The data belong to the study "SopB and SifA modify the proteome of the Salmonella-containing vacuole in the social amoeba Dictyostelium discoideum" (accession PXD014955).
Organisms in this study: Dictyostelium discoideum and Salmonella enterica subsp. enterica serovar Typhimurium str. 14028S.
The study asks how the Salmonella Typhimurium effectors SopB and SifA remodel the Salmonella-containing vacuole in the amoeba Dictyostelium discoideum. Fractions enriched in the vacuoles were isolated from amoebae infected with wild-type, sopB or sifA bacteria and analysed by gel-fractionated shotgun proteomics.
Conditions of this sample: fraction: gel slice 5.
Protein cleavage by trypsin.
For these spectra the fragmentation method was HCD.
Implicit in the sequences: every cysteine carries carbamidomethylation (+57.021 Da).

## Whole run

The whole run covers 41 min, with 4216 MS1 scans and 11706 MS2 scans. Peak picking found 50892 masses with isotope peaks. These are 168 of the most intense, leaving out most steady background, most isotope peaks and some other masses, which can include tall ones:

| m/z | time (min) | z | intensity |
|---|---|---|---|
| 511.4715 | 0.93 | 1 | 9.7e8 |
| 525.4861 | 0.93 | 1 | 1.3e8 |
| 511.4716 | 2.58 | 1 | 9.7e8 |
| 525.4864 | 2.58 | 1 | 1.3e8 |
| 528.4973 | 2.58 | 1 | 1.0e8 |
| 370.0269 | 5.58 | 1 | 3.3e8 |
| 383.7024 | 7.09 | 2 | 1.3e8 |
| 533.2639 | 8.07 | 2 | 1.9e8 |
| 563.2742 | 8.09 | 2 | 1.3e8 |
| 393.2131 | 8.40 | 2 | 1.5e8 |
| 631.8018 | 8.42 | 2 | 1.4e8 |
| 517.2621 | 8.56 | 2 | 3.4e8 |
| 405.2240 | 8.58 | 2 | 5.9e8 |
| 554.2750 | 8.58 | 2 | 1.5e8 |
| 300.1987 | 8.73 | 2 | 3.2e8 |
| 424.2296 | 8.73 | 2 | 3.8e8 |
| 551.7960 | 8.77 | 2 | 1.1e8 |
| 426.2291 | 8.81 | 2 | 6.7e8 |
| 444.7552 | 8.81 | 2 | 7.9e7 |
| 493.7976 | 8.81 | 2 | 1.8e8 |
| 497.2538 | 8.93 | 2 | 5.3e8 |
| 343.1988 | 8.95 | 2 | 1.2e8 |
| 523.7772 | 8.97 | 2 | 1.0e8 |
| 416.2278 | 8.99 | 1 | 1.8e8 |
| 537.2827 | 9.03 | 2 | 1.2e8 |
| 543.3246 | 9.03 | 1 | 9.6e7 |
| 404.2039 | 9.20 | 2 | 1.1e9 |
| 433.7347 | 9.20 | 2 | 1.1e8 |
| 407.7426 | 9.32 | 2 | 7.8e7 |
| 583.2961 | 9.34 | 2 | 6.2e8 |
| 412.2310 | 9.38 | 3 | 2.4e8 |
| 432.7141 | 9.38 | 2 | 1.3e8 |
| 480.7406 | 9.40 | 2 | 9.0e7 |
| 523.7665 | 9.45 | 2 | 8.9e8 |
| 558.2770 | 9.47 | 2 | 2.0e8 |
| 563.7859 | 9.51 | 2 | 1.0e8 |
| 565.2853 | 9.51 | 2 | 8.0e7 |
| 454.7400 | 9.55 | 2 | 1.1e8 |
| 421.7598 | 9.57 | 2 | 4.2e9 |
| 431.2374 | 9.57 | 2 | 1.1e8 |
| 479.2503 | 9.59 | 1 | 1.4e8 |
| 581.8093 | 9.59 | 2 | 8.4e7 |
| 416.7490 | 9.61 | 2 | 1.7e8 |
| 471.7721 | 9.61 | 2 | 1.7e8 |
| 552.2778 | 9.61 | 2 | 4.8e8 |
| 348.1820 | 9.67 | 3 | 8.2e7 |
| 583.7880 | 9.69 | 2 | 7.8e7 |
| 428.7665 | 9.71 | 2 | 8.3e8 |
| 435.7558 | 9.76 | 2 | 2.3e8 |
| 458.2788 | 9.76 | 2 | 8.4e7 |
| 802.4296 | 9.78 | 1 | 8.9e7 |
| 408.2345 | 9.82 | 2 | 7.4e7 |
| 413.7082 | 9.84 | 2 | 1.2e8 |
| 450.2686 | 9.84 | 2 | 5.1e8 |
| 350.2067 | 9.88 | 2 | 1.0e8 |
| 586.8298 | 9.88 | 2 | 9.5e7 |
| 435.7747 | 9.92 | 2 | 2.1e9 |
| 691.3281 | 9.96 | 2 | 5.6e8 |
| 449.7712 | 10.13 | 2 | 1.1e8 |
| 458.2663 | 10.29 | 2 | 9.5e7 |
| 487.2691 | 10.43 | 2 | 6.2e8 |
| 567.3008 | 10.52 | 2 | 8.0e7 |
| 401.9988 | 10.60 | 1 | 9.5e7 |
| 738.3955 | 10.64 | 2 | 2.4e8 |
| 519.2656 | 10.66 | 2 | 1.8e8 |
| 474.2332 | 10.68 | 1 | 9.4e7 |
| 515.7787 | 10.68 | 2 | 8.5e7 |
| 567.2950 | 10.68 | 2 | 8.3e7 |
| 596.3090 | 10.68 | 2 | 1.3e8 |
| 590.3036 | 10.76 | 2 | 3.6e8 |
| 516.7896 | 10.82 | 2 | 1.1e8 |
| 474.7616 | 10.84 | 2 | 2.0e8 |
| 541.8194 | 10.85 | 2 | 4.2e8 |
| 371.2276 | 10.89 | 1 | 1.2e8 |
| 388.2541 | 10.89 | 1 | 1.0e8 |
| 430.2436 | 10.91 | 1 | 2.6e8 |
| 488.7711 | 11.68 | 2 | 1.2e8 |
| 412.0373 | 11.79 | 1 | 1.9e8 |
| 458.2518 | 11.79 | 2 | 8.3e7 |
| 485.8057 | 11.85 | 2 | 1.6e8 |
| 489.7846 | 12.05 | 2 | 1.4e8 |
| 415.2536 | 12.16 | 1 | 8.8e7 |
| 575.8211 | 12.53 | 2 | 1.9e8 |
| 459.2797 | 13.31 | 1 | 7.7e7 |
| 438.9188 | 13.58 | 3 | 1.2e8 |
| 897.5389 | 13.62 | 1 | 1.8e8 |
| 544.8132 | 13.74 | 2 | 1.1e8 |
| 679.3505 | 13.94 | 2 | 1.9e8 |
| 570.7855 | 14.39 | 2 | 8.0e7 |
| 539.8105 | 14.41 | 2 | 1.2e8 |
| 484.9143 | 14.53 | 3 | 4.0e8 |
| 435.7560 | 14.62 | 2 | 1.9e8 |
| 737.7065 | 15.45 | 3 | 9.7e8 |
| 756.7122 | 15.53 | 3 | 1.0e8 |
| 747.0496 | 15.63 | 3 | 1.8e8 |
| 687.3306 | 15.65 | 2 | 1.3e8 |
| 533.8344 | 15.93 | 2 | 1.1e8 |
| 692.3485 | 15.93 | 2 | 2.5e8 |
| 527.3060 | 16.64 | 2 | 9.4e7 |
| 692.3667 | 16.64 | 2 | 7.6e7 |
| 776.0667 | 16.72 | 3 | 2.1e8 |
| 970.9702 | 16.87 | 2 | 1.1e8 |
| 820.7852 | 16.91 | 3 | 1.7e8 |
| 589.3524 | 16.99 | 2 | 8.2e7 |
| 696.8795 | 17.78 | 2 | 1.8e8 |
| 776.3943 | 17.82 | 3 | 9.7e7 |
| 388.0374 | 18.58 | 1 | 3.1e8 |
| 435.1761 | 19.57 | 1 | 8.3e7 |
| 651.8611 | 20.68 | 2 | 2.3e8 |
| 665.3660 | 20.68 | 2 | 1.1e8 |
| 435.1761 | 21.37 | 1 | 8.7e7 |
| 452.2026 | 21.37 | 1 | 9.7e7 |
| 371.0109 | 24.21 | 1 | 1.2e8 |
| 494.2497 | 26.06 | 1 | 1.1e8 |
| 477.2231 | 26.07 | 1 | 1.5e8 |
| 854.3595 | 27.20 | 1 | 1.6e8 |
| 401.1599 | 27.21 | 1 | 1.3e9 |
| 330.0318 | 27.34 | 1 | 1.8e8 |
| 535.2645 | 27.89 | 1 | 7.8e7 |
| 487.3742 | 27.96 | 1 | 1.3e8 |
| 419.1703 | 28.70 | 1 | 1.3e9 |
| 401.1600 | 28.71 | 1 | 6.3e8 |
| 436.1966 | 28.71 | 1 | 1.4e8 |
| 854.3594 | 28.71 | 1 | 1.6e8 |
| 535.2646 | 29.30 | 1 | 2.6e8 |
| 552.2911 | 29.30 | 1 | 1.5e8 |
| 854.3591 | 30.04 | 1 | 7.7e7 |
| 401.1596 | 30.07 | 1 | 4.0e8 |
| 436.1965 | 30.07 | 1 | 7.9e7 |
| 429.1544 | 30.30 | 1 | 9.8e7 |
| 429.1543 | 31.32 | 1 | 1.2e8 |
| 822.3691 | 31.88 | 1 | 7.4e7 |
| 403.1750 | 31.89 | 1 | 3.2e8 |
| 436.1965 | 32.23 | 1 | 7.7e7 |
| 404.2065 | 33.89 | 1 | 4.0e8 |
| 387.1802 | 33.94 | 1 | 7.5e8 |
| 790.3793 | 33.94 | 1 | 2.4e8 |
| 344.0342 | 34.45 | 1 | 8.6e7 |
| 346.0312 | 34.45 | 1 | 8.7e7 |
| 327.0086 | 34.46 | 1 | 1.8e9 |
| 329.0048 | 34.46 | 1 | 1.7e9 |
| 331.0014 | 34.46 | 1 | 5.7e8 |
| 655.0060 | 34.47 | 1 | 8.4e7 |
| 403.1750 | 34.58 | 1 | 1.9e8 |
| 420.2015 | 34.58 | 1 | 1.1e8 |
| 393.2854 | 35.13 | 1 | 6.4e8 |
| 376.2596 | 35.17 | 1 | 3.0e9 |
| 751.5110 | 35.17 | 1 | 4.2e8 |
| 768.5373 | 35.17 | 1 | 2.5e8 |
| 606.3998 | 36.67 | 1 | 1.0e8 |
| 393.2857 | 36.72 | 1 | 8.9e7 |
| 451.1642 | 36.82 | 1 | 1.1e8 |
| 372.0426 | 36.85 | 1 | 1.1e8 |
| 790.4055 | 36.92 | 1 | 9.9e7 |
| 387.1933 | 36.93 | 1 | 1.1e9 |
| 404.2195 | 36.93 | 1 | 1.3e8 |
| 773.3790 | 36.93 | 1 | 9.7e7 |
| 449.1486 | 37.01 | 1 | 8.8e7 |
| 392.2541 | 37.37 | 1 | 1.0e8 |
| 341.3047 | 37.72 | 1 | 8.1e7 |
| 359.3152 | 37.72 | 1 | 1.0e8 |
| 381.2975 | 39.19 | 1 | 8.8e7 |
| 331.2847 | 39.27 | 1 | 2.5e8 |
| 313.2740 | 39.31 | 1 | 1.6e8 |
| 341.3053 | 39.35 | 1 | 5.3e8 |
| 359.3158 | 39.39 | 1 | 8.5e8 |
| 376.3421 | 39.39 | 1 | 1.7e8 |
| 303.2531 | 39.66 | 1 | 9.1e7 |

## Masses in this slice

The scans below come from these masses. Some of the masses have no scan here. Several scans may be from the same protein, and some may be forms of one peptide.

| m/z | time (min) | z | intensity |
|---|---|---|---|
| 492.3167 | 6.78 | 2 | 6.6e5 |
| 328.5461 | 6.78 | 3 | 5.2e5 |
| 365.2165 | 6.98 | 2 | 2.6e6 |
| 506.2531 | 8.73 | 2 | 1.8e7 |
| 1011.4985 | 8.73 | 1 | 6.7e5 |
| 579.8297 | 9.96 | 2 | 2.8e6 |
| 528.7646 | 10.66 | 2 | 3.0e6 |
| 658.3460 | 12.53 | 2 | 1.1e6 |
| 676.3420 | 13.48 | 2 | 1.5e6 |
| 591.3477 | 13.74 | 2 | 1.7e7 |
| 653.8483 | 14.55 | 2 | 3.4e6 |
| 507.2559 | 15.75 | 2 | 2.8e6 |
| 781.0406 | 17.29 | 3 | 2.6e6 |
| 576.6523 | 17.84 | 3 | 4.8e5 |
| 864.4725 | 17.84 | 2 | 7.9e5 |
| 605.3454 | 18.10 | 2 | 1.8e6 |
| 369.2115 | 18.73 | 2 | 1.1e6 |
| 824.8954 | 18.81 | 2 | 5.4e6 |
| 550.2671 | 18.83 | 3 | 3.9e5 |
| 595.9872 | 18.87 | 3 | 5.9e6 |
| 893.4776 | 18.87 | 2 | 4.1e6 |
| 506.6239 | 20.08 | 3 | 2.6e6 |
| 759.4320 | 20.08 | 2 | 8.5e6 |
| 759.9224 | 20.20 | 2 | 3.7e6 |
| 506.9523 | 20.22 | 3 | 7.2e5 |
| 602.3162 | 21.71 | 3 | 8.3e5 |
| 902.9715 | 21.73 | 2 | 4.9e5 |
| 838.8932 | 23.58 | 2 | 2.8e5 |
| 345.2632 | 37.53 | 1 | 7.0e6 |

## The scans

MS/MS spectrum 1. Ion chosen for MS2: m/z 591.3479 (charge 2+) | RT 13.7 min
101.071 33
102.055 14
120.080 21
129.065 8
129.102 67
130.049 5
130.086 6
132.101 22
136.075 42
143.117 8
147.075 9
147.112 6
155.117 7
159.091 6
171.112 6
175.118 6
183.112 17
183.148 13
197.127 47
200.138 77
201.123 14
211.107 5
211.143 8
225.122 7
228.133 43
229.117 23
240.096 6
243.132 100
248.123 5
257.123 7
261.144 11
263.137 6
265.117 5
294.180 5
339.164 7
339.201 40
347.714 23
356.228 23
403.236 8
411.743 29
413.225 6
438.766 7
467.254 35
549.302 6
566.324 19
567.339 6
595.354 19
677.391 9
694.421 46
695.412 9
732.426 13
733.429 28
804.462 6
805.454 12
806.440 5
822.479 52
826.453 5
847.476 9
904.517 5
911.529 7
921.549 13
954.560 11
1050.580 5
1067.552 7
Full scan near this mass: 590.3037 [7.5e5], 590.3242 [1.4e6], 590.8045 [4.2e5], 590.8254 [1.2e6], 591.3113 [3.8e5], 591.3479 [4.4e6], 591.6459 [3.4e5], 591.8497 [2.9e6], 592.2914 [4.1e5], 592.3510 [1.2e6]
Identified fragments: 132.10 [y1 +I] | 261.14 [y2 +E] | 954.56 [y8] | 228.13 [b2 +NL] | 356.23 [b3 +K] | 694.42 [b6 +PLQ] | 347.71 [b6²⁺] | 822.48 [b7 +Q] | 411.74 [b7²⁺] | 921.55 [b8 +V] | 1050.58 [b9 +E] | 243.13 [y2-H2O] | 211.11 [b2-NH3] | 339.20 [b3-NH3] | 677.39 [b6-NH3] | 804.46 [b7-H2O] | 805.45 [b7-NH3] | 904.52 [b8-NH3] | 200.14 [a2] | 183.15 [internal PL-CO] | 201.12 [internal VE-CO] | 211.14 [internal PL] | 229.12 [internal VE] | 257.12 [internal QQ] | 566.32 [internal PLQQV] | 101.07 [imm Q] | 102.06 [imm E]
Peptide matches: {"NLKPLQQVEI": "good"}
Source protein: Probable succinyl-CoA:3-ketoacid coenzyme A transferase, mitochondrial (oxct1, Q54JD9)

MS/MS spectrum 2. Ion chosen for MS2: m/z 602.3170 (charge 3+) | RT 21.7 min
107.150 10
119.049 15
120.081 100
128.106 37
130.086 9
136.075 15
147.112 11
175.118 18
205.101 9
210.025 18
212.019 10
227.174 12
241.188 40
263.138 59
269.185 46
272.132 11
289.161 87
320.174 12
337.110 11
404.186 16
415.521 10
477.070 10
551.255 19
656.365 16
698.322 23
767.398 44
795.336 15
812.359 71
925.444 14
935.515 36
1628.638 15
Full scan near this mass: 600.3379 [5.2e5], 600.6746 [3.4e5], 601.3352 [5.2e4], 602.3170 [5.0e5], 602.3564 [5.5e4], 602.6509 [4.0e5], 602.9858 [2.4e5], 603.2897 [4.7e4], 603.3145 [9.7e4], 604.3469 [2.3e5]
Identified fragments: 175.12 [y1 +R] | 289.16 [y2 +N] | 404.19 [y3 +D] | 551.26 [y4 +F] | 698.32 [y5 +F] | 812.36 [y6 +N] | 925.44 [y7 +L] | 767.40 [b7] | 272.13 [y2-NH3] | 795.34 [y6-NH3] | 227.17 [internal LL] | 120.08 [imm F]
Peptide matches: {"IPSVQNQLLNFFDNR": "firm"}
Source protein: Heat shock 70-related protein 5 (DDB_G0285709, Q54MR6)

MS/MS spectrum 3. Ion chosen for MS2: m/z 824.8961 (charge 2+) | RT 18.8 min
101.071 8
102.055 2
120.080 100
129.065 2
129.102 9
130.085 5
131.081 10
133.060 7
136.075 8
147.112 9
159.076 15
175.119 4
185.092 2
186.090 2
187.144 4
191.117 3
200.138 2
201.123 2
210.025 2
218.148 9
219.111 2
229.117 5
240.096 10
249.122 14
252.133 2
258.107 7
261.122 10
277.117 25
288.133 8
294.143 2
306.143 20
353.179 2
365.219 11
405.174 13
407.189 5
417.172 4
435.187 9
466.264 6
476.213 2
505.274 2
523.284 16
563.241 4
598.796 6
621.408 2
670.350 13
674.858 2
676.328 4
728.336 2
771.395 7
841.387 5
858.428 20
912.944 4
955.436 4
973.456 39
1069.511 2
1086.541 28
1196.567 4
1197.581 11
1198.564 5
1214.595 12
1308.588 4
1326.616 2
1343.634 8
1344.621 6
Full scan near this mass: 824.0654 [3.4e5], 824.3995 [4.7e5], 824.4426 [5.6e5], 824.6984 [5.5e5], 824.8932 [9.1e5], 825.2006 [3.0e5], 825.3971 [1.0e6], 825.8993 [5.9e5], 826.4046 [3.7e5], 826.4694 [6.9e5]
Identified fragments: 147.11 [y1 +K] | 218.15 [y2 +A] | 365.22 [y3 +F] | 466.26 [y4 +T] | 523.28 [y5 +G] | 670.35 [y6 +F] | 771.40 [y7 +T] | 858.43 [y8 +S] | 973.46 [y9 +D] | 1086.54 [y10 +L] | 1214.60 [y11 +Q] | 1343.63 [y12 +E] | 159.08 [b2 +SA] | 306.14 [b3 +F] | 435.19 [b4 +E] | 563.24 [b5 +Q] | 676.33 [b6 +L] | 129.10 [y1-H2O] | 130.09 [y1-NH3] | 200.14 [y2-H2O] | 201.12 [y2-NH3] | 505.27 [y5-H2O] | 955.44 [y9-H2O] | 1069.51 [y10-NH3] | 1197.58 [y11-NH3] | 598.80 [y11-H2O²⁺] | 1326.62 [y12-NH3] | 288.13 [b3-H2O] | 417.17 [b4-H2O] | 131.08 [a2] | 407.19 [a4] | 191.12 [internal AF-CO] | 219.11 [internal AF] | 229.12 [internal LD] | 240.10 [internal EQ-H2O] | 249.12 [internal TF] | 258.11 [internal EQ] | 277.12 [internal FE] | 405.17 [internal FEQ] | 476.21 [internal AFEQ] | 101.07 [imm Q] | 102.06 [imm E] | 120.08 [imm F]
Peptide matches: {"SAFEQLDSTFGTFAK": "firm"}
Source protein: Large ribosomal subunit protein uL4 (rpl4, Q54Z69)

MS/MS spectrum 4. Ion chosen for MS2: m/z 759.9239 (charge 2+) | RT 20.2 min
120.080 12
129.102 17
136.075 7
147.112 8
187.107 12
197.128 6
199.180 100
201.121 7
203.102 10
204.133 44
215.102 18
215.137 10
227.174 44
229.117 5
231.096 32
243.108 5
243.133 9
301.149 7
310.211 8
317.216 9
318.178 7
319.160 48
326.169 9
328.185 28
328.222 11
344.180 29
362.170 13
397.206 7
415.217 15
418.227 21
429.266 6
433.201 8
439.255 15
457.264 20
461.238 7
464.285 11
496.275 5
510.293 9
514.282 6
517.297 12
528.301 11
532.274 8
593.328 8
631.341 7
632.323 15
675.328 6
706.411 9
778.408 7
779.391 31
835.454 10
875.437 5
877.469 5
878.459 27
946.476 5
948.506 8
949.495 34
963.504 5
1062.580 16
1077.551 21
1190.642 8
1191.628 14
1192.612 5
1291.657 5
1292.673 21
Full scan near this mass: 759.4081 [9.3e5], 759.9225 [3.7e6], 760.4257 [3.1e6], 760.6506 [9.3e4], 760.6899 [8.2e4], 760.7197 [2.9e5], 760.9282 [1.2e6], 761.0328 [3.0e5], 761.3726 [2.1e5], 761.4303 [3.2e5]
Identified fragments: 147.11 [y1 +K] | 204.13 [y2 +G] | 319.16 [y3 +N(+0.98)] | 418.23 [y4 +V] | 517.30 [y5 +V] | 632.32 [y6 +D] | 779.39 [y7 +F] | 878.46 [y8 +V] | 949.50 [y9 +A] | 1062.58 [y10 +L] | 1191.63 [y11 +E] | 1292.67 [y12 +T] | 227.17 [b2 +II] | 328.22 [b3 +T] | 457.26 [b4 +E] | 129.10 [y1-H2O] | 187.11 [y2-NH3] | 301.15 [y3-H2O] | 310.21 [b3-H2O] | 439.26 [b4-H2O] | 199.18 [a2] | 429.27 [a4] | 197.13 [internal IT-H2O] | 203.10 [internal TE-CO] | 215.10 [internal DV] | 215.14 [internal IT] | 231.10 [internal TE] | 243.13 [internal EL] | 318.18 [internal AVF] | 326.17 [internal ITE-H2O] | 344.18 [internal ITE] | 362.17 [internal VFD] | 415.22 [internal TELA] | 461.24 [internal VFDV] | 120.08 [imm F]
Peptide matches: {"IITELAVFDVVN(+0.98)GK": "firm"}
Source protein: Probable succinyl-CoA:3-ketoacid coenzyme A transferase, mitochondrial (oxct1, Q54JD9)

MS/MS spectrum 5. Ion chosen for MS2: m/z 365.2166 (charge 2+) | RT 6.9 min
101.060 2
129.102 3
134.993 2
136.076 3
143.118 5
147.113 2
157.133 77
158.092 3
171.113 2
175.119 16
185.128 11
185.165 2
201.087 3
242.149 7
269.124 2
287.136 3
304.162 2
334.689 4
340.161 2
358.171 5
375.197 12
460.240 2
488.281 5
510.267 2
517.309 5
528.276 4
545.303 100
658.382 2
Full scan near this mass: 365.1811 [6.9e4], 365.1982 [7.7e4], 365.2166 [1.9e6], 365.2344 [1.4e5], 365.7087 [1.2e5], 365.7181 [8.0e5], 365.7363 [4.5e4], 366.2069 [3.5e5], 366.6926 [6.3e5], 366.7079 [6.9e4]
Identified fragments: 175.12 [y1 +R] | 304.16 [y2 +E] | 375.20 [y3 +A] | 488.28 [y4 +I] | 545.30 [y5 +G] | 658.38 [y6 +I] | 185.13 [b2 +AI] | 242.15 [b3 +G] | 158.09 [y1-NH3] | 287.14 [y2-NH3] | 358.17 [y3-NH3] | 528.28 [y5-NH3] | 157.13 [a2] | 143.12 [internal IG-CO] | 171.11 [internal IG] | 201.09 [internal AE]
Peptide matches: {"AIGIAER": "firm"}
Source protein: Beta-hexosaminidase subunit A1 (hexa1, P13723)

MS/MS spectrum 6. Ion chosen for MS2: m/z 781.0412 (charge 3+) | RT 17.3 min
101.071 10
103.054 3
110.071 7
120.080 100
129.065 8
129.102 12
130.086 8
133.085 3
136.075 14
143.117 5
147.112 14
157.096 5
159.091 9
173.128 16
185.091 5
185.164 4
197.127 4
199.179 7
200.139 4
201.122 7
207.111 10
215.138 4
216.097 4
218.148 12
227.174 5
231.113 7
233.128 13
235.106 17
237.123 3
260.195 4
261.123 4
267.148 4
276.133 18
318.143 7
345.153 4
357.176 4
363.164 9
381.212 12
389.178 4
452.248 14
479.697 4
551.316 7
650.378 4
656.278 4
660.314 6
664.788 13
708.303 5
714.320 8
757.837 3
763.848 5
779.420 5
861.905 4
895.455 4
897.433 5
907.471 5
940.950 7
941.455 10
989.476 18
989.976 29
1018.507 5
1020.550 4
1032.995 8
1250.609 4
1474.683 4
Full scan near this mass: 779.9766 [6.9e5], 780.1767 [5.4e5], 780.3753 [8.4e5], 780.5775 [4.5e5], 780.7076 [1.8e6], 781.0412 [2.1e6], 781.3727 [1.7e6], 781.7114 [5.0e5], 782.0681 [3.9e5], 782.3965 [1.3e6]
Identified fragments: 147.11 [y1 +K] | 218.15 [y2 +A] | 381.21 [y3 +Y] | 452.25 [y4 +A] | 551.32 [y5 +V] | 650.38 [y6 +V] | 779.42 [y7 +E] | 1250.61 [y11] | 861.91 [y15²⁺] | 897.43 [y16²⁺ +A] | 940.95 [y17²⁺ +S] | 989.48 [y18²⁺ +P] | 1033.00 [y19²⁺ +S] | 129.07 [b2 +GA] | 276.13 [b3 +F] | 363.16 [b4 +S] | 129.10 [y1-H2O] | 130.09 [y1-NH3] | 200.14 [y2-H2O] | 201.12 [y2-NH3] | 345.15 [b4-H2O] | 708.30 [b14-H2O²⁺] | 101.07 [a2] | 157.10 [internal SP-CO] | 185.09 [internal SP] | 207.11 [internal FS-CO] | 235.11 [internal FS] | 357.18 [internal DIQ] | 110.07 [imm H] | 120.08 [imm F] | 136.08 [imm Y] | 941.46 [y17²⁺ 13C] | 989.98 [y18²⁺ 13C]
Peptide matches: {"GAFSPSATFSHDDIQEVVAYAK selected as M+1": "firm"}
Source protein: Beta-hexosaminidase subunit A1 (hexa1, P13723)

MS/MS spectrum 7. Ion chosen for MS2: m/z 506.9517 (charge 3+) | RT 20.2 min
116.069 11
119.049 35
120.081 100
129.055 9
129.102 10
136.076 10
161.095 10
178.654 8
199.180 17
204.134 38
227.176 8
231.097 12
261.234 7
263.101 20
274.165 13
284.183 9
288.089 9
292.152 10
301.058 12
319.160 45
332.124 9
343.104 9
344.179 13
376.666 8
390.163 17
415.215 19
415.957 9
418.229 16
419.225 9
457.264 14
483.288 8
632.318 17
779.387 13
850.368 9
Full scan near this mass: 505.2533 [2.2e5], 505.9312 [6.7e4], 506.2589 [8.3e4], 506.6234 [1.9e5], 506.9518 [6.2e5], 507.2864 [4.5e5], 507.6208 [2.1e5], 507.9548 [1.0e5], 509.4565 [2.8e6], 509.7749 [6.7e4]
The same neutral mass as scan 4, in a different charge state and at about the same time. Shared peaks include scan 4's b2, b4, y2, y3, y4, y6 and y7.
Identified fragments: 204.13 [y2 +GK] | 319.16 [y3 +N(+0.98)] | 418.23 [y4 +V] | 632.32 [y6 +DV] | 779.39 [y7 +F] | 227.18 [b2 +II] | 457.26 [b4 +TE] | 129.10 [y1-H2O] | 199.18 [a2] | 231.10 [internal TE] | 263.10 [internal FD] | 344.18 [internal ITE] | 415.22 [internal TELA] | 120.08 [imm F]
Peptide matches: {"IITELAVFDVVN(+0.98)GK": "firm"}
Source protein: Probable succinyl-CoA:3-ketoacid coenzyme A transferase, mitochondrial (oxct1, Q54JD9)

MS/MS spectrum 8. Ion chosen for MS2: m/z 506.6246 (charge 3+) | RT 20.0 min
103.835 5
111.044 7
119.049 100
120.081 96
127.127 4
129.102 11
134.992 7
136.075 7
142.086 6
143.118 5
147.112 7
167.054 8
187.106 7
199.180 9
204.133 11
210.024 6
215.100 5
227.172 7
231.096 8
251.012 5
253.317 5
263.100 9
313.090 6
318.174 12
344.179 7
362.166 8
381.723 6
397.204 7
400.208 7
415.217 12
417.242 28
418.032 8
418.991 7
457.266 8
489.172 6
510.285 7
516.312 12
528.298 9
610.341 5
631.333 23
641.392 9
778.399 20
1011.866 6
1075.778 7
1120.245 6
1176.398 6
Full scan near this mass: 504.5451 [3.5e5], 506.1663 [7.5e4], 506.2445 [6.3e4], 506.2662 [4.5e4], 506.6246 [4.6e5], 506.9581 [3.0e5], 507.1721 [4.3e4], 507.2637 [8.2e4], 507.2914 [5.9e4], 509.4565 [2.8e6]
Relative to scan 4, this peptide measures about 0.98 Da lighter. Recurring here: scan 4's b2, b4, y1 and y2. Shifted by that mass: scan 4's y3 to 318.17, y4 to 417.24, y5 to 516.31, y6 to 631.33, y7 to 778.40.
Identified fragments: 147.11 [y1 +K] | 204.13 [y2 +G] | 318.17 [y3 +N] | 417.24 [y4 +V] | 516.31 [y5 +V] | 631.33 [y6 +D] | 778.40 [y7 +F] | 227.17 [b2 +II] | 457.27 [b4 +TE] | 641.39 [b6 +LA] | 129.10 [y1-H2O] | 187.11 [y2-NH3] | 400.21 [y4-NH3] | 199.18 [a2] | 215.10 [internal DV] | 231.10 [internal TE] | 263.10 [internal FD] | 344.18 [internal ITE] | 362.17 [internal VFD] | 415.22 [internal TELA] | 120.08 [imm F]
Peptide matches: {"IITELAVFDVVNGK": "firm"}
Source protein: Probable succinyl-CoA:3-ketoacid coenzyme A transferase, mitochondrial (oxct1, Q54JD9)

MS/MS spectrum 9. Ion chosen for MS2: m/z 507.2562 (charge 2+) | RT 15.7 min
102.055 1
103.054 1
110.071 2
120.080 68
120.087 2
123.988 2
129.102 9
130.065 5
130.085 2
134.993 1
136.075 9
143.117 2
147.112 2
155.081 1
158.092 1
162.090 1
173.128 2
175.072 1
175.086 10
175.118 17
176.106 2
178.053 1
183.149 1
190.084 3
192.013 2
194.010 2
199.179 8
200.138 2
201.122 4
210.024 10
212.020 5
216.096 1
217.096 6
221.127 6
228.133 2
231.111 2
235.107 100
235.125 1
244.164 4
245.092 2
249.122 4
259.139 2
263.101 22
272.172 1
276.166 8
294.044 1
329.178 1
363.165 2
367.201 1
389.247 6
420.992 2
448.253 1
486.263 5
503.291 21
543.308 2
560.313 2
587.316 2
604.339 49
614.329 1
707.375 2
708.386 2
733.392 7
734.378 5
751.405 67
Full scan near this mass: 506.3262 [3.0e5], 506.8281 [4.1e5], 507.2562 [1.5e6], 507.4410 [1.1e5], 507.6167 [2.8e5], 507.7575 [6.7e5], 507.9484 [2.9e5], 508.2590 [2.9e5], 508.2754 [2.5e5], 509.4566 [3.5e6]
Identified fragments: 175.12 [y1 +R] | 276.17 [y2 +T] | 389.25 [y3 +I] | 503.29 [y4 +N] | 604.34 [y5 +T] | 751.41 [y6 +F] | 263.10 [b2 +DF] | 158.09 [y1-NH3] | 259.14 [y2-NH3] | 486.26 [y4-NH3] | 587.32 [y5-NH3] | 733.39 [y6-H2O] | 734.38 [y6-NH3] | 367.20 [y6-H2O²⁺] | 245.09 [b2-H2O] | 235.11 [a2] | 200.14 [internal NI-CO] | 216.10 [internal TN] | 221.13 [internal FT-CO] | 228.13 [internal NI] | 231.11 [internal FT-H2O] | 249.12 [internal FT] | 329.18 [internal TNI] | 363.17 [internal FTN] | 120.08 [imm F]
Peptide matches: {"DFFTNITR": "firm"}
Source protein: Heat shock 70-related protein 5 (DDB_G0285709, Q54MR6)

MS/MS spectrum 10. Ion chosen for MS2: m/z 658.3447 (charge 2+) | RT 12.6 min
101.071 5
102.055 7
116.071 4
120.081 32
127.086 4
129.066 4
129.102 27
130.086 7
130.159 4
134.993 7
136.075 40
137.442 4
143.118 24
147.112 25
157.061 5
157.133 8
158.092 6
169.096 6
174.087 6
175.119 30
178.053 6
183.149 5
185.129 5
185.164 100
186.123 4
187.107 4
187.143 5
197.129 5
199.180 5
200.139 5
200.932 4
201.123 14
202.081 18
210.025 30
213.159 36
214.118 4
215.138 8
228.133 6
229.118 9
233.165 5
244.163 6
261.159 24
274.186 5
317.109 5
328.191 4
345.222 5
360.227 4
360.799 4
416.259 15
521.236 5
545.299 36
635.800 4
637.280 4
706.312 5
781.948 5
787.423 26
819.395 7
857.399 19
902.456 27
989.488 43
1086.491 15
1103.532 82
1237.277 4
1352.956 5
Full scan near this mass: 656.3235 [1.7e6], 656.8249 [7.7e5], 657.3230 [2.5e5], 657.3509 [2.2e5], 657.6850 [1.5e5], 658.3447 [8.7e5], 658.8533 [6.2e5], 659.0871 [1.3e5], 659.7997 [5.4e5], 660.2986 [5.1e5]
Identified fragments: 175.12 [y1 +R] | 274.19 [y2 +V] | 345.22 [y3 +A] | 416.26 [y4 +A] | 545.30 [y5 +Q(+0.98)] | 787.42 [y7 +EI] | 902.46 [y8 +D] | 989.49 [y9 +S] | 1103.53 [y10 +N] | 213.16 [b2 +LV] | 158.09 [y1-NH3] | 1086.49 [y10-NH3] | 185.16 [a2] | 174.09 [internal NS-CO] | 186.12 [internal VN-CO] | 202.08 [internal NS] | 214.12 [internal VN] | 317.11 [internal NSD] | 102.06 [imm E]
Peptide matches: {"LVNSDEIQ(+0.98)AAVR": "firm"}
Source protein: Large ribosomal subunit protein uL4 (rpl4, Q54Z69)

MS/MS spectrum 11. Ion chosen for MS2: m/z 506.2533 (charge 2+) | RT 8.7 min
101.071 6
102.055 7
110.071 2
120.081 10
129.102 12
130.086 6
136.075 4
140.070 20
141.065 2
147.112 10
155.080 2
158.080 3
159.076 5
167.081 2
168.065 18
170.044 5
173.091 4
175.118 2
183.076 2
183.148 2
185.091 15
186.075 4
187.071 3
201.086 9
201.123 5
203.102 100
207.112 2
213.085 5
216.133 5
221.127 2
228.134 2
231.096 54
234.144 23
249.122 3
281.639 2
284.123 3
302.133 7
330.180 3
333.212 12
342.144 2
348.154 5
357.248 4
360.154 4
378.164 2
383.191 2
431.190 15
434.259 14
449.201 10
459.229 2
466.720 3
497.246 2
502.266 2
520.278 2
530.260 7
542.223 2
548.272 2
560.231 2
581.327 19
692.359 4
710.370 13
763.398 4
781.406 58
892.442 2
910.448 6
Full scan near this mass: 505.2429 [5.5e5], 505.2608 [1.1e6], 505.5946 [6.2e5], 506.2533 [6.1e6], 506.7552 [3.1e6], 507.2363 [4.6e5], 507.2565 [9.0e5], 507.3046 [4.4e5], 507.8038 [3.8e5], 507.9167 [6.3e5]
Identified fragments: 147.11 [y1 +K] | 234.14 [y2 +S] | 333.21 [y3 +V] | 434.26 [y4 +T] | 581.33 [y5 +F] | 710.37 [y6 +E] | 781.41 [y7 +A] | 910.45 [y8 +E] | 231.10 [b2 +TE] | 302.13 [b3 +A] | 129.10 [y1-H2O] | 130.09 [y1-NH3] | 216.13 [y2-H2O] | 692.36 [y6-H2O] | 763.40 [y7-H2O] | 892.44 [y8-H2O] | 213.09 [b2-H2O] | 284.12 [b3-H2O] | 560.23 [b5-H2O] | 203.10 [a2] | 497.25 [precursor-H2O²⁺] | 173.09 [internal EA-CO] | 183.08 [internal EA-H2O] | 201.09 [internal EA] | 201.12 [internal TV] | 221.13 [internal FT-CO] | 249.12 [internal FT] | 348.15 [internal AEF] | 360.15 [internal EFT-H2O] | 378.16 [internal EFT] | 449.20 [internal AEFT] | 102.06 [imm E] | 120.08 [imm F]
Peptide matches: {"TEAEFTVSK": "firm"}
Source protein: Probable succinyl-CoA:3-ketoacid coenzyme A transferase, mitochondrial (oxct1, Q54JD9)

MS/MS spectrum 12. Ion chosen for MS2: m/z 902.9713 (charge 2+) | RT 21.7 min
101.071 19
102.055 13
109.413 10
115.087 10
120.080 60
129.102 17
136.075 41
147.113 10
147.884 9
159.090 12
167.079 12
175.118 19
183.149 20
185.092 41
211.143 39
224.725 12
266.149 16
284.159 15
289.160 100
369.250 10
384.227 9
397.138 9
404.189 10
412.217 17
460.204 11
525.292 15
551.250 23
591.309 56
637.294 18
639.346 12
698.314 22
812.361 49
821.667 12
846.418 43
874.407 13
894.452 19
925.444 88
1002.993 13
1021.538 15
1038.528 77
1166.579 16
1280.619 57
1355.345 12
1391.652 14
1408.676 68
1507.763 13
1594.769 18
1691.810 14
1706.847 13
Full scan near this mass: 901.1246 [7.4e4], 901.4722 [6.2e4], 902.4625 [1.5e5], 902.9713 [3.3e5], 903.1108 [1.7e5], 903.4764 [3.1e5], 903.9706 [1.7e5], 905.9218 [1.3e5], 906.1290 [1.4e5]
The same neutral mass as scan 2, in a different charge state and at about the same time. Shared peaks include scan 2's y1, y2, y3, y4, y5, y6 and y7.
Identified fragments: 175.12 [y1 +R] | 289.16 [y2 +N] | 404.19 [y3 +D] | 551.25 [y4 +F] | 698.31 [y5 +F] | 812.36 [y6 +N] | 925.44 [y7 +L] | 1038.53 [y8 +L] | 1166.58 [y9 +Q] | 1280.62 [y10 +N] | 1408.68 [y11 +Q] | 1507.76 [y12 +V] | 1594.77 [y13 +S] | 1691.81 [y14 +P] | 846.42 [y14²⁺] | 211.14 [b2 +IP] | 525.29 [b5 +SVQ] | 639.35 [b6 +N] | 1391.65 [y11-NH3] | 183.15 [a2] | 894.45 [precursor-NH3²⁺] | 167.08 [internal PS-H2O] | 185.09 [internal PS] | 266.15 [internal PSV-H2O] | 284.16 [internal PSV] | 412.22 [internal PSVQ] | 101.07 [imm Q] | 120.08 [imm F]
Peptide matches: {"IPSVQNQLLNFFDNR": "firm"}
Source protein: Heat shock 70-related protein 5 (DDB_G0285709, Q54MR6)

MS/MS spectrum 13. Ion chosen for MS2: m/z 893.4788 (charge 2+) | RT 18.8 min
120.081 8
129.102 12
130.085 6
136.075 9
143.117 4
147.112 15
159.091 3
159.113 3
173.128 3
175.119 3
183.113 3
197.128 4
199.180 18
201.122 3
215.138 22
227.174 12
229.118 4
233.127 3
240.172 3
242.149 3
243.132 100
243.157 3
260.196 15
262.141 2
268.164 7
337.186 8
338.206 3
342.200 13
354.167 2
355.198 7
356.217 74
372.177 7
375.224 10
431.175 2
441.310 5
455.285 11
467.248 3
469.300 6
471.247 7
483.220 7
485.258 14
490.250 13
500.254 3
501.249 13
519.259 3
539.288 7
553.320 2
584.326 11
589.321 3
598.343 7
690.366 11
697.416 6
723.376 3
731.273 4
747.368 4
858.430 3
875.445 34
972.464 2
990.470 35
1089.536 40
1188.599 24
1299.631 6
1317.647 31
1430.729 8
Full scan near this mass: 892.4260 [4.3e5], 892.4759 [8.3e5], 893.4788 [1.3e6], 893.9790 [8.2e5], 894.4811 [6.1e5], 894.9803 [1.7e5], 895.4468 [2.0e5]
Identified fragments: 147.11 [y1 +K] | 260.20 [y2 +I] | 375.22 [y3 +D] | 490.25 [y4 +D] | 589.32 [y5 +V] | 690.37 [y6 +T] | 875.45 [y8 +GQ] | 990.47 [y9 +D] | 1089.54 [y10 +V] | 1188.60 [y11 +V] | 1317.65 [y12 +E] | 1430.73 [y13 +I] | 243.13 [b2 +LE] | 356.22 [b3 +L] | 469.30 [b4 +I] | 598.34 [b5 +E] | 697.42 [b6 +V] | 129.10 [y1-H2O] | 130.09 [y1-NH3] | 972.46 [y9-H2O] | 1299.63 [y12-H2O] | 338.21 [b3-H2O] | 215.14 [a2] | 173.13 [internal TV-CO] | 183.11 [internal TV-H2O] | 199.18 [internal LI-CO] | 201.12 [internal TV] | 227.17 [internal LI] | 229.12 [internal EV] | 342.20 [internal IEV] | 431.18 [internal TVDD] | 455.29 [internal LIEV] | 485.26 [internal ELIE]
Peptide matches: {"LELIEVVDGQTVDDIK": "firm"}
Source protein: Probable succinyl-CoA:3-ketoacid coenzyme A transferase, mitochondrial (oxct1, Q54JD9)

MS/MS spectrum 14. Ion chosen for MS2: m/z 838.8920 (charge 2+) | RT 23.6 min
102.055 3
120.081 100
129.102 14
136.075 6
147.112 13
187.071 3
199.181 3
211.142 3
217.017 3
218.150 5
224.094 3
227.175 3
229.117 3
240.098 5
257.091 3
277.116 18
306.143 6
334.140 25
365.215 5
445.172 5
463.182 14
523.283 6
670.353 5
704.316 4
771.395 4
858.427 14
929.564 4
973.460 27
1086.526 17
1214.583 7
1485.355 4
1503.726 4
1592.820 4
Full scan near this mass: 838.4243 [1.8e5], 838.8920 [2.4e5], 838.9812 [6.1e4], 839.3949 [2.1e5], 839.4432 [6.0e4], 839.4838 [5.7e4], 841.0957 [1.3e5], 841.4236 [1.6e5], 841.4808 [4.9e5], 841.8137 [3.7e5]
Relative to scan 3, this peptide measures about 27.99 Da heavier. Shared peaks include that scan's y3, y5, y6, y7, y8, y9, y10 and y11. Moved by the same mass: that scan's b2 to 187.07, b3 to 334.14, b4 to 463.18, b6 to 704.32.
Identified fragments: 147.11 [y1 +K] | 218.15 [y2 +A] | 365.22 [y3 +F] | 523.28 [y5 +GT] | 670.35 [y6 +F] | 771.40 [y7 +T] | 858.43 [y8 +S] | 973.46 [y9 +D] | 1086.53 [y10 +L] | 1214.58 [y11 +Q] | 187.07 [b2 +(+27.99)-SA] | 334.14 [b3 +F] | 463.18 [b4 +E] | 704.32 [b6 +QL] | 129.10 [y1-H2O] | 445.17 [b4-H2O] | 306.14 [a3] | 229.12 [internal LD] | 277.12 [internal FE] | 102.06 [imm E] | 120.08 [imm F]
Peptide matches: {"(+27.99)-SAFEQLDSTFGTFAK": "fair", "S(+27.99)AFEQLDSTFGTFAK": "speculative"}
Too few site-determining ions to place the modification firmly.
Source protein: Large ribosomal subunit protein uL4 (rpl4, Q54Z69)

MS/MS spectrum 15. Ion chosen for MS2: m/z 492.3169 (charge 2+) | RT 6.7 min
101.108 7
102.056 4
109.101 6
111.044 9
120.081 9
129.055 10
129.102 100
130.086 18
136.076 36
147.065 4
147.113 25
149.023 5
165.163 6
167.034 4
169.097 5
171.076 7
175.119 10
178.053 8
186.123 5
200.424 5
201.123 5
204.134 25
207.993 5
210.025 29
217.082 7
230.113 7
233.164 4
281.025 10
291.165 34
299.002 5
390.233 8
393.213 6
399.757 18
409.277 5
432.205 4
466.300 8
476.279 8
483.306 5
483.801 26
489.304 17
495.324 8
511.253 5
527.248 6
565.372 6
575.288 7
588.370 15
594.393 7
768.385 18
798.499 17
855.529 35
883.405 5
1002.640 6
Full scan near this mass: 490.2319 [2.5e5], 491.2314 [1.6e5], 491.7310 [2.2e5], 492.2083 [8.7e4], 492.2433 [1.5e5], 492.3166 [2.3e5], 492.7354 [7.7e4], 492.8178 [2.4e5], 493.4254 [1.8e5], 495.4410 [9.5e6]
Identified fragments: 147.11 [y1 +K] | 204.13 [y2 +G] | 291.17 [y3 +S] | 390.23 [y4 +V] | 489.30 [y5 +V] | 588.37 [y6 +V] | 798.50 [y8 +PL] | 399.76 [y8²⁺] | 855.53 [y9 +G] | 186.12 [b2 +KG] | 495.32 [b5 +PLV] | 594.39 [b6 +V] | 129.10 [y1-H2O] | 130.09 [y1-NH3] | 169.10 [b2-NH3] | 101.11 [a1] | 483.31 [precursor-H2O²⁺] | 483.80 [precursor-NH3²⁺] | 409.28 [internal PLVV]
Peptide matches: {"KGPLVVVSGK": "firm"}
Source protein: Large ribosomal subunit protein uL4 (rpl4, Q54Z69)

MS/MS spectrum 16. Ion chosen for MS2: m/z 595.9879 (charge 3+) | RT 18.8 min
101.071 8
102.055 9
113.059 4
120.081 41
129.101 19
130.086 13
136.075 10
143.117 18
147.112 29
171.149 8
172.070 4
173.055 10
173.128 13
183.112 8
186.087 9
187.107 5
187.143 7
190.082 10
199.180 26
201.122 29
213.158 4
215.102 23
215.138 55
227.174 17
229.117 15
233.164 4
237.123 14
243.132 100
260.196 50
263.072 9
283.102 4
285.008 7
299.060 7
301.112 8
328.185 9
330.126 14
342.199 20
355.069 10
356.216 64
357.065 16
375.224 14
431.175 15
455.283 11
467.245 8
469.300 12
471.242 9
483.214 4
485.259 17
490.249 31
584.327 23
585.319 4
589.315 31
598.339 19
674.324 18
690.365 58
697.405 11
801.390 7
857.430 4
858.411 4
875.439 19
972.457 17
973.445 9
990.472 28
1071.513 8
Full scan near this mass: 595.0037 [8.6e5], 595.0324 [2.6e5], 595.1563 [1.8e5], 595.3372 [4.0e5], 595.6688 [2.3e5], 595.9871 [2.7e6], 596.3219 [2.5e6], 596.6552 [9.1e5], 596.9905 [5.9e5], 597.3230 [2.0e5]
The same neutral mass as scan 13, at another charge and at about the same time. Shared peaks include that scan's y1, y2, y3, y4, y5, y6, y8 and y9.
Identified fragments: 147.11 [y1 +K] | 260.20 [y2 +I] | 375.22 [y3 +D] | 490.25 [y4 +D] | 589.32 [y5 +V] | 690.37 [y6 +T] | 875.44 [y8 +GQ] | 990.47 [y9 +D] | 243.13 [b2 +LE] | 356.22 [b3 +L] | 469.30 [b4 +I] | 598.34 [b5 +E] | 697.41 [b6 +V] | 129.10 [y1-H2O] | 130.09 [y1-NH3] | 801.39 [y7-NH3] | 857.43 [y8-H2O] | 858.41 [y8-NH3] | 972.46 [y9-H2O] | 973.45 [y9-NH3] | 215.14 [a2] | 173.06 [internal DG] | 173.13 [internal TV-CO] | 183.11 [internal TV-H2O] | 186.09 [internal GQ] | 187.11 [internal VD-CO] | 199.18 [internal LI-CO] | 201.12 [internal TV] | 215.10 [internal VD] | 227.17 [internal LI] | 229.12 [internal EV] | 301.11 [internal DGQ] | 328.19 [internal EVV] | 330.13 [internal VDD] | 342.20 [internal IEV] | 431.18 [internal TVDD] | 455.28 [internal LIEV] | 485.26 [internal ELIE] | 101.07 [imm Q] | 102.06 [imm E]
Peptide matches: {"LELIEVVDGQTVDDIK": "firm"}
Source protein: Probable succinyl-CoA:3-ketoacid coenzyme A transferase, mitochondrial (oxct1, Q54JD9)

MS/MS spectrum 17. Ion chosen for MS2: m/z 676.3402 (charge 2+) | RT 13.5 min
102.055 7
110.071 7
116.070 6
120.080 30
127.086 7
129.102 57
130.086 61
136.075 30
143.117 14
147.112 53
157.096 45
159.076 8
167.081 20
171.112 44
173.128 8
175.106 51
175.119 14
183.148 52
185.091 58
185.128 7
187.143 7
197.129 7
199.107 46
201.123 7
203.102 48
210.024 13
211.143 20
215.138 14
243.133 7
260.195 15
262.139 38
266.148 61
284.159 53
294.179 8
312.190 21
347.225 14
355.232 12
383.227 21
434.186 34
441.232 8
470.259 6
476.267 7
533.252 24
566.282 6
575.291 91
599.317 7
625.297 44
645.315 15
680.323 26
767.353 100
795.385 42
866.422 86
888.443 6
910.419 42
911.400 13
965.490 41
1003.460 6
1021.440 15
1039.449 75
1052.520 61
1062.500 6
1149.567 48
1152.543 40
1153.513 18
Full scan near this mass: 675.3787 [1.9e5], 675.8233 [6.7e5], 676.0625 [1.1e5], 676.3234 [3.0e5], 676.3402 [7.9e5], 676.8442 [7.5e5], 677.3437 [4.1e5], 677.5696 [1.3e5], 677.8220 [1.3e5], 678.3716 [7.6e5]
Identified fragments: 147.11 [y1 +K] | 262.14 [y2 +D] | 434.19 [y4 +GD] | 533.25 [y5 +V] | 680.32 [y6 +F] | 767.35 [y7 +S] | 866.42 [y8 +V] | 965.49 [y9 +V] | 1052.52 [y10 +S] | 1149.57 [y11 +P] | 575.29 [y11²⁺] | 203.10 [b2 +TT] | 129.10 [y1-H2O] | 130.09 [y1-NH3] | 566.28 [y11-H2O²⁺] | 185.09 [b2-H2O] | 175.11 [a2] | 157.10 [internal VG] | 171.11 [internal TP-CO] | 199.11 [internal TP] | 266.15 [internal PSV-H2O] | 284.16 [internal PSV] | 383.23 [internal PSVV] | 470.26 [internal PSVVS] | 120.08 [imm F]
Peptide matches: {"TTPSVVSFVGDDK": "firm"}
Source protein: Heat shock 70-related protein 5 (DDB_G0285709, Q54MR6)

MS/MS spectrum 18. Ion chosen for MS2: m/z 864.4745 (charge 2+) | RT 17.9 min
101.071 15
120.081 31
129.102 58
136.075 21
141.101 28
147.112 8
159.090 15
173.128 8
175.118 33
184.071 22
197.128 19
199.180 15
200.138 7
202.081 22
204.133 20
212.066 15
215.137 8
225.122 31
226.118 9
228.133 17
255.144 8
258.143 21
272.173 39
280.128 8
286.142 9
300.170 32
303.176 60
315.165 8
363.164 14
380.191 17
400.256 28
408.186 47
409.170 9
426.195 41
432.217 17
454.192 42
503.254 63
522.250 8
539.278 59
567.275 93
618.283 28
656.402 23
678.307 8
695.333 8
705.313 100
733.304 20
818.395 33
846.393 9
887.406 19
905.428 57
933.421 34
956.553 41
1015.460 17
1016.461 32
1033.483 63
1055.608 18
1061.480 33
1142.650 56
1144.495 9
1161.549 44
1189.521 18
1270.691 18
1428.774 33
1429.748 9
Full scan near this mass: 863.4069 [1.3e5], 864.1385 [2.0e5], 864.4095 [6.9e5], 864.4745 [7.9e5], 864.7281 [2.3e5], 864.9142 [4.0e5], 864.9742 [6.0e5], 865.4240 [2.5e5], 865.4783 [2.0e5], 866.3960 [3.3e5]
Identified fragments: 175.12 [y1 +R] | 272.17 [y2 +P] | 656.40 [y6] | 956.55 [y9 +NSV] | 1055.61 [y10 +V] | 1142.65 [y11 +S] | 1270.69 [y12 +Q] | 1428.77 [y14 +SA] | 300.17 [b2 +LW] | 255.14 [y2-NH3] | 101.07 [imm Q] | 159.09 [imm W]
Peptide matches: {"LWSAQSVNSVSLALPR": "firm"}
Source protein: Beta-hexosaminidase subunit A1 (hexa1, P13723)

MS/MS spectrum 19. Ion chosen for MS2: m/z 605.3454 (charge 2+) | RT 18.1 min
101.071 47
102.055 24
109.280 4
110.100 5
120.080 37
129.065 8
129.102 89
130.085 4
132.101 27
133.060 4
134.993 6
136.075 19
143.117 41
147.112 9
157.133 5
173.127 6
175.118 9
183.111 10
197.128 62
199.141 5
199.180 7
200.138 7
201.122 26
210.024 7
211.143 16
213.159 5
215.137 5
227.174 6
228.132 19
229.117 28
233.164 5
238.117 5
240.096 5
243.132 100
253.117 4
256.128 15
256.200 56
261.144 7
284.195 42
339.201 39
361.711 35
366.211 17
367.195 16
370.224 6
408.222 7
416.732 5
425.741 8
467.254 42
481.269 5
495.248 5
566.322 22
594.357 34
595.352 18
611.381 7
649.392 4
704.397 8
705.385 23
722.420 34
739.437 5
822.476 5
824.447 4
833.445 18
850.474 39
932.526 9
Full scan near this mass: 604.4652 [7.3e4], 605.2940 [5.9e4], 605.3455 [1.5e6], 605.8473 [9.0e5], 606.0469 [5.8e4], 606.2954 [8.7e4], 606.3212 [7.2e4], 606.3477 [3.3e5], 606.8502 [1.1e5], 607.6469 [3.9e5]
Compared with scan 1, the neutral mass is about 28.00 Da heavier. The peaks in common include that scan's y1 and y2. Moved by the same mass, divided by the ion's charge: scan 1's b2 to 256.13, b6 to 722.42, b6²⁺ to 361.71, b7 to 850.47, b7²⁺ to 425.74.
Identified fragments: 132.10 [y1 +I] | 261.14 [y2 +E] | 256.13 [b2 +(+27.99)-NL] | 481.27 [b4 +KP] | 594.36 [b5 +L] | 722.42 [b6 +Q] | 361.71 [b6²⁺] | 850.47 [b7 +Q] | 425.74 [b7²⁺] | 243.13 [y2-H2O] | 238.12 [b2-H2O] | 366.21 [b3-H2O] | 367.20 [b3-NH3] | 704.40 [b6-H2O] | 705.39 [b6-NH3] | 833.45 [b7-NH3] | 416.73 [b7-H2O²⁺] | 932.53 [b8-NH3] | 228.13 [a2] | 822.48 [a7] | 339.20 [internal PLQ] | 101.07 [imm Q] | 102.06 [imm E]
Peptide matches: {"(+27.99)-NLKPLQQVEI": "fair"}
Source protein: Probable succinyl-CoA:3-ketoacid coenzyme A transferase, mitochondrial (oxct1, Q54JD9), if the peptide is right

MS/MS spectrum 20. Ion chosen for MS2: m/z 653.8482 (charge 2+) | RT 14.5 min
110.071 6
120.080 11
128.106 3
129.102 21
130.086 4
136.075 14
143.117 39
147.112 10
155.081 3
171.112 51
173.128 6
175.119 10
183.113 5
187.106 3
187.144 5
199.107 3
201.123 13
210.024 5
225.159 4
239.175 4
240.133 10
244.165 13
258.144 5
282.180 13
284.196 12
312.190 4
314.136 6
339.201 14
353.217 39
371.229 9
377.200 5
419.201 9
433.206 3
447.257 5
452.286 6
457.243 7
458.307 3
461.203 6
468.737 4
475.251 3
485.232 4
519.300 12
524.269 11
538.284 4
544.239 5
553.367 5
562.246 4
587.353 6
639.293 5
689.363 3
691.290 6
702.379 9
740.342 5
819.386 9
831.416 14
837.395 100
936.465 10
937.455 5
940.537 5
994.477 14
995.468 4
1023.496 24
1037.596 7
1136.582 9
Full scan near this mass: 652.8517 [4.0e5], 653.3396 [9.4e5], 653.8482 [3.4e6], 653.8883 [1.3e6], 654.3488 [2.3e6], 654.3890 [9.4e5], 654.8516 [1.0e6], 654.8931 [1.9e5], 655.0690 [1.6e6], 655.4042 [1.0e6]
Identified fragments: 147.11 [y1 +K] | 377.20 [y3 +TE] | 524.27 [y4 +F] | 639.29 [y5 +D] | 740.34 [y6 +T] | 837.40 [y7 +P] | 419.20 [y7²⁺] | 936.47 [y8 +V] | 468.74 [y8²⁺] | 1023.50 [y9 +S] | 1136.58 [y10 +I] | 171.11 [b2 +AV] | 284.20 [b3 +I] | 371.23 [b4 +S] | 129.10 [y1-H2O] | 130.09 [y1-NH3] | 258.14 [y2-H2O] | 819.39 [y7-H2O] | 353.22 [b4-H2O] | 452.29 [b5-H2O] | 143.12 [a2] | 173.13 [internal IS-CO] | 183.11 [internal IS-H2O] | 187.11 [internal SV] | 199.11 [internal PT] | 201.12 [internal IS] | 461.20 [internal PTDF] | 562.25 [internal PTDFT] | 691.29 [internal PTDFTE] | 120.08 [imm F]
Peptide matches: {"AVISVPTDFTEK": "firm"}
Source protein: Heat shock 70-related protein 5 (DDB_G0285709, Q54MR6)

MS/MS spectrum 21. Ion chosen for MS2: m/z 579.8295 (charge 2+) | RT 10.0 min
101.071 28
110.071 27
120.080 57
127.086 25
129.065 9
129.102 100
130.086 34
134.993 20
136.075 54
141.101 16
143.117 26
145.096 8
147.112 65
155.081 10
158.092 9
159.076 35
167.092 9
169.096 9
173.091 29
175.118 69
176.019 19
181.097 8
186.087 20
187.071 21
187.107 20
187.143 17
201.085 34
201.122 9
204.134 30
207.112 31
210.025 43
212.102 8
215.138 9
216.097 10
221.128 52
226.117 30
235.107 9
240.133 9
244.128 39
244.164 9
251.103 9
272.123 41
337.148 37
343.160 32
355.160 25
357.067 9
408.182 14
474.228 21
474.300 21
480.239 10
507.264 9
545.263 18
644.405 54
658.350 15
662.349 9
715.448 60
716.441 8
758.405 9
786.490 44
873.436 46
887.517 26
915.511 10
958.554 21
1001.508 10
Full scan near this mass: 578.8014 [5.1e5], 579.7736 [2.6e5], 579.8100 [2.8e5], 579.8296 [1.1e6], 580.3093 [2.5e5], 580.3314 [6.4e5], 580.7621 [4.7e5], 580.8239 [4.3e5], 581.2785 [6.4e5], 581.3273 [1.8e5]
Identified fragments: 175.12 [y1 +R] | 474.30 [y4 +TVV] | 644.41 [y6 +GI] | 715.45 [y7 +A] | 786.49 [y8 +A] | 887.52 [y9 +T] | 958.55 [y10 +A] | 201.09 [b2 +EA] | 272.12 [b3 +A] | 158.09 [y1-NH3] | 355.16 [b4-H2O] | 173.09 [a2] | 244.13 [a3]
Peptide matches: {"EAATAAGITVVR": "good"}
Source protein: Heat shock 70-related protein 5 (DDB_G0285709, Q54MR6)
Probably co-isolated: VSVSQLAPSDR [z=2] - 187.11 [b2] | 474.23 [y4] | 545.26 [y5] | 658.35 [y6] | 873.44 [y8]

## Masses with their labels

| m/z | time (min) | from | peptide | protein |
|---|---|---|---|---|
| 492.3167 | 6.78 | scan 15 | KGPLVVVSGK | rpl4 |
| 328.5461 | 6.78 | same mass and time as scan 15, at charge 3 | KGPLVVVSGK | rpl4 |
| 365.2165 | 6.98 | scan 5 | AIGIAER | hexa1 |
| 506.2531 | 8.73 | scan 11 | TEAEFTVSK | oxct1 |
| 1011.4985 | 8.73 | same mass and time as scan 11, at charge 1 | TEAEFTVSK | oxct1 |
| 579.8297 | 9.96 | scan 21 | EAATAAGITVVR | DDB_G0285709 |
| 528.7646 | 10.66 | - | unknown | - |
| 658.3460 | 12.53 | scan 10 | LVNSDEIQ(+0.98)AAVR | rpl4 |
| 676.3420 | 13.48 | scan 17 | TTPSVVSFVGDDK | DDB_G0285709 |
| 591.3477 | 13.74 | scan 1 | NLKPLQQVEI | oxct1 |
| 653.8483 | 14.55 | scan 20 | AVISVPTDFTEK | DDB_G0285709 |
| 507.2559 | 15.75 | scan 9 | DFFTNITR | DDB_G0285709 |
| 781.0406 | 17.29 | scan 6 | GAFSPSATFSHDDIQEVVAYAK selected as M+1 | hexa1 |
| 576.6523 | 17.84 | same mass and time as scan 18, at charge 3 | LWSAQSVNSVSLALPR | hexa1 |
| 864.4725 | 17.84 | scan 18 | LWSAQSVNSVSLALPR | hexa1 |
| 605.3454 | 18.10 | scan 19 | (+27.99)-NLKPLQQVEI (uncertain) | oxct1, if the peptide is right |
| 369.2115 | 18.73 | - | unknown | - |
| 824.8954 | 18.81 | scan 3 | SAFEQLDSTFGTFAK | rpl4 |
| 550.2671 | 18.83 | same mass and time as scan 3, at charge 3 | SAFEQLDSTFGTFAK | rpl4 |
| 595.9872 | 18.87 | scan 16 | LELIEVVDGQTVDDIK | oxct1 |
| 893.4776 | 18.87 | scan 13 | LELIEVVDGQTVDDIK | oxct1 |
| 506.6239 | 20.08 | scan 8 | IITELAVFDVVNGK | oxct1 |
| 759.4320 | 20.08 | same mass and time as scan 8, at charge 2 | IITELAVFDVVNGK | oxct1 |
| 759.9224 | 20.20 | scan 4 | IITELAVFDVVN(+0.98)GK | oxct1 |
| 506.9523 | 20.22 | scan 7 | IITELAVFDVVN(+0.98)GK | oxct1 |
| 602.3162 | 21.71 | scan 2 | IPSVQNQLLNFFDNR | DDB_G0285709 |
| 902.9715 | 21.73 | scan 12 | IPSVQNQLLNFFDNR | DDB_G0285709 |
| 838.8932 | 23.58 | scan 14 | (+27.99)-SAFEQLDSTFGTFAK (site uncertain) | rpl4 |
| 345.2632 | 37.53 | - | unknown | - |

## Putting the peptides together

- Scans 1, 4, 7, 8, 11, 13 and 16: 4 peptides of Probable succinyl-CoA:3-ketoacid coenzyme A transferase, mitochondrial (oxct1, Q54JD9). These scans cover residues 459-488 and 491-509 of its 509 residues. Scan 19 may belong here too.
- Scans 2, 9, 12, 17, 20 and 21: 5 peptides of Heat shock 70-related protein 5 (DDB_G0285709, Q54MR6). These scans cover residues 37-49, 146-157, 164-175, 304-311 and 355-369 of its 517 residues.
- Scans 3, 10, 14 and 15: 3 peptides of Large ribosomal subunit protein uL4 (rpl4, Q54Z69). These scans cover residues 204-213, 254-268 and 291-302 of its 369 residues.
- Scans 5, 6 and 18: 3 peptides of Beta-hexosaminidase subunit A1 (hexa1, P13723). These scans cover residues 212-233 and 460-482 of its 532 residues.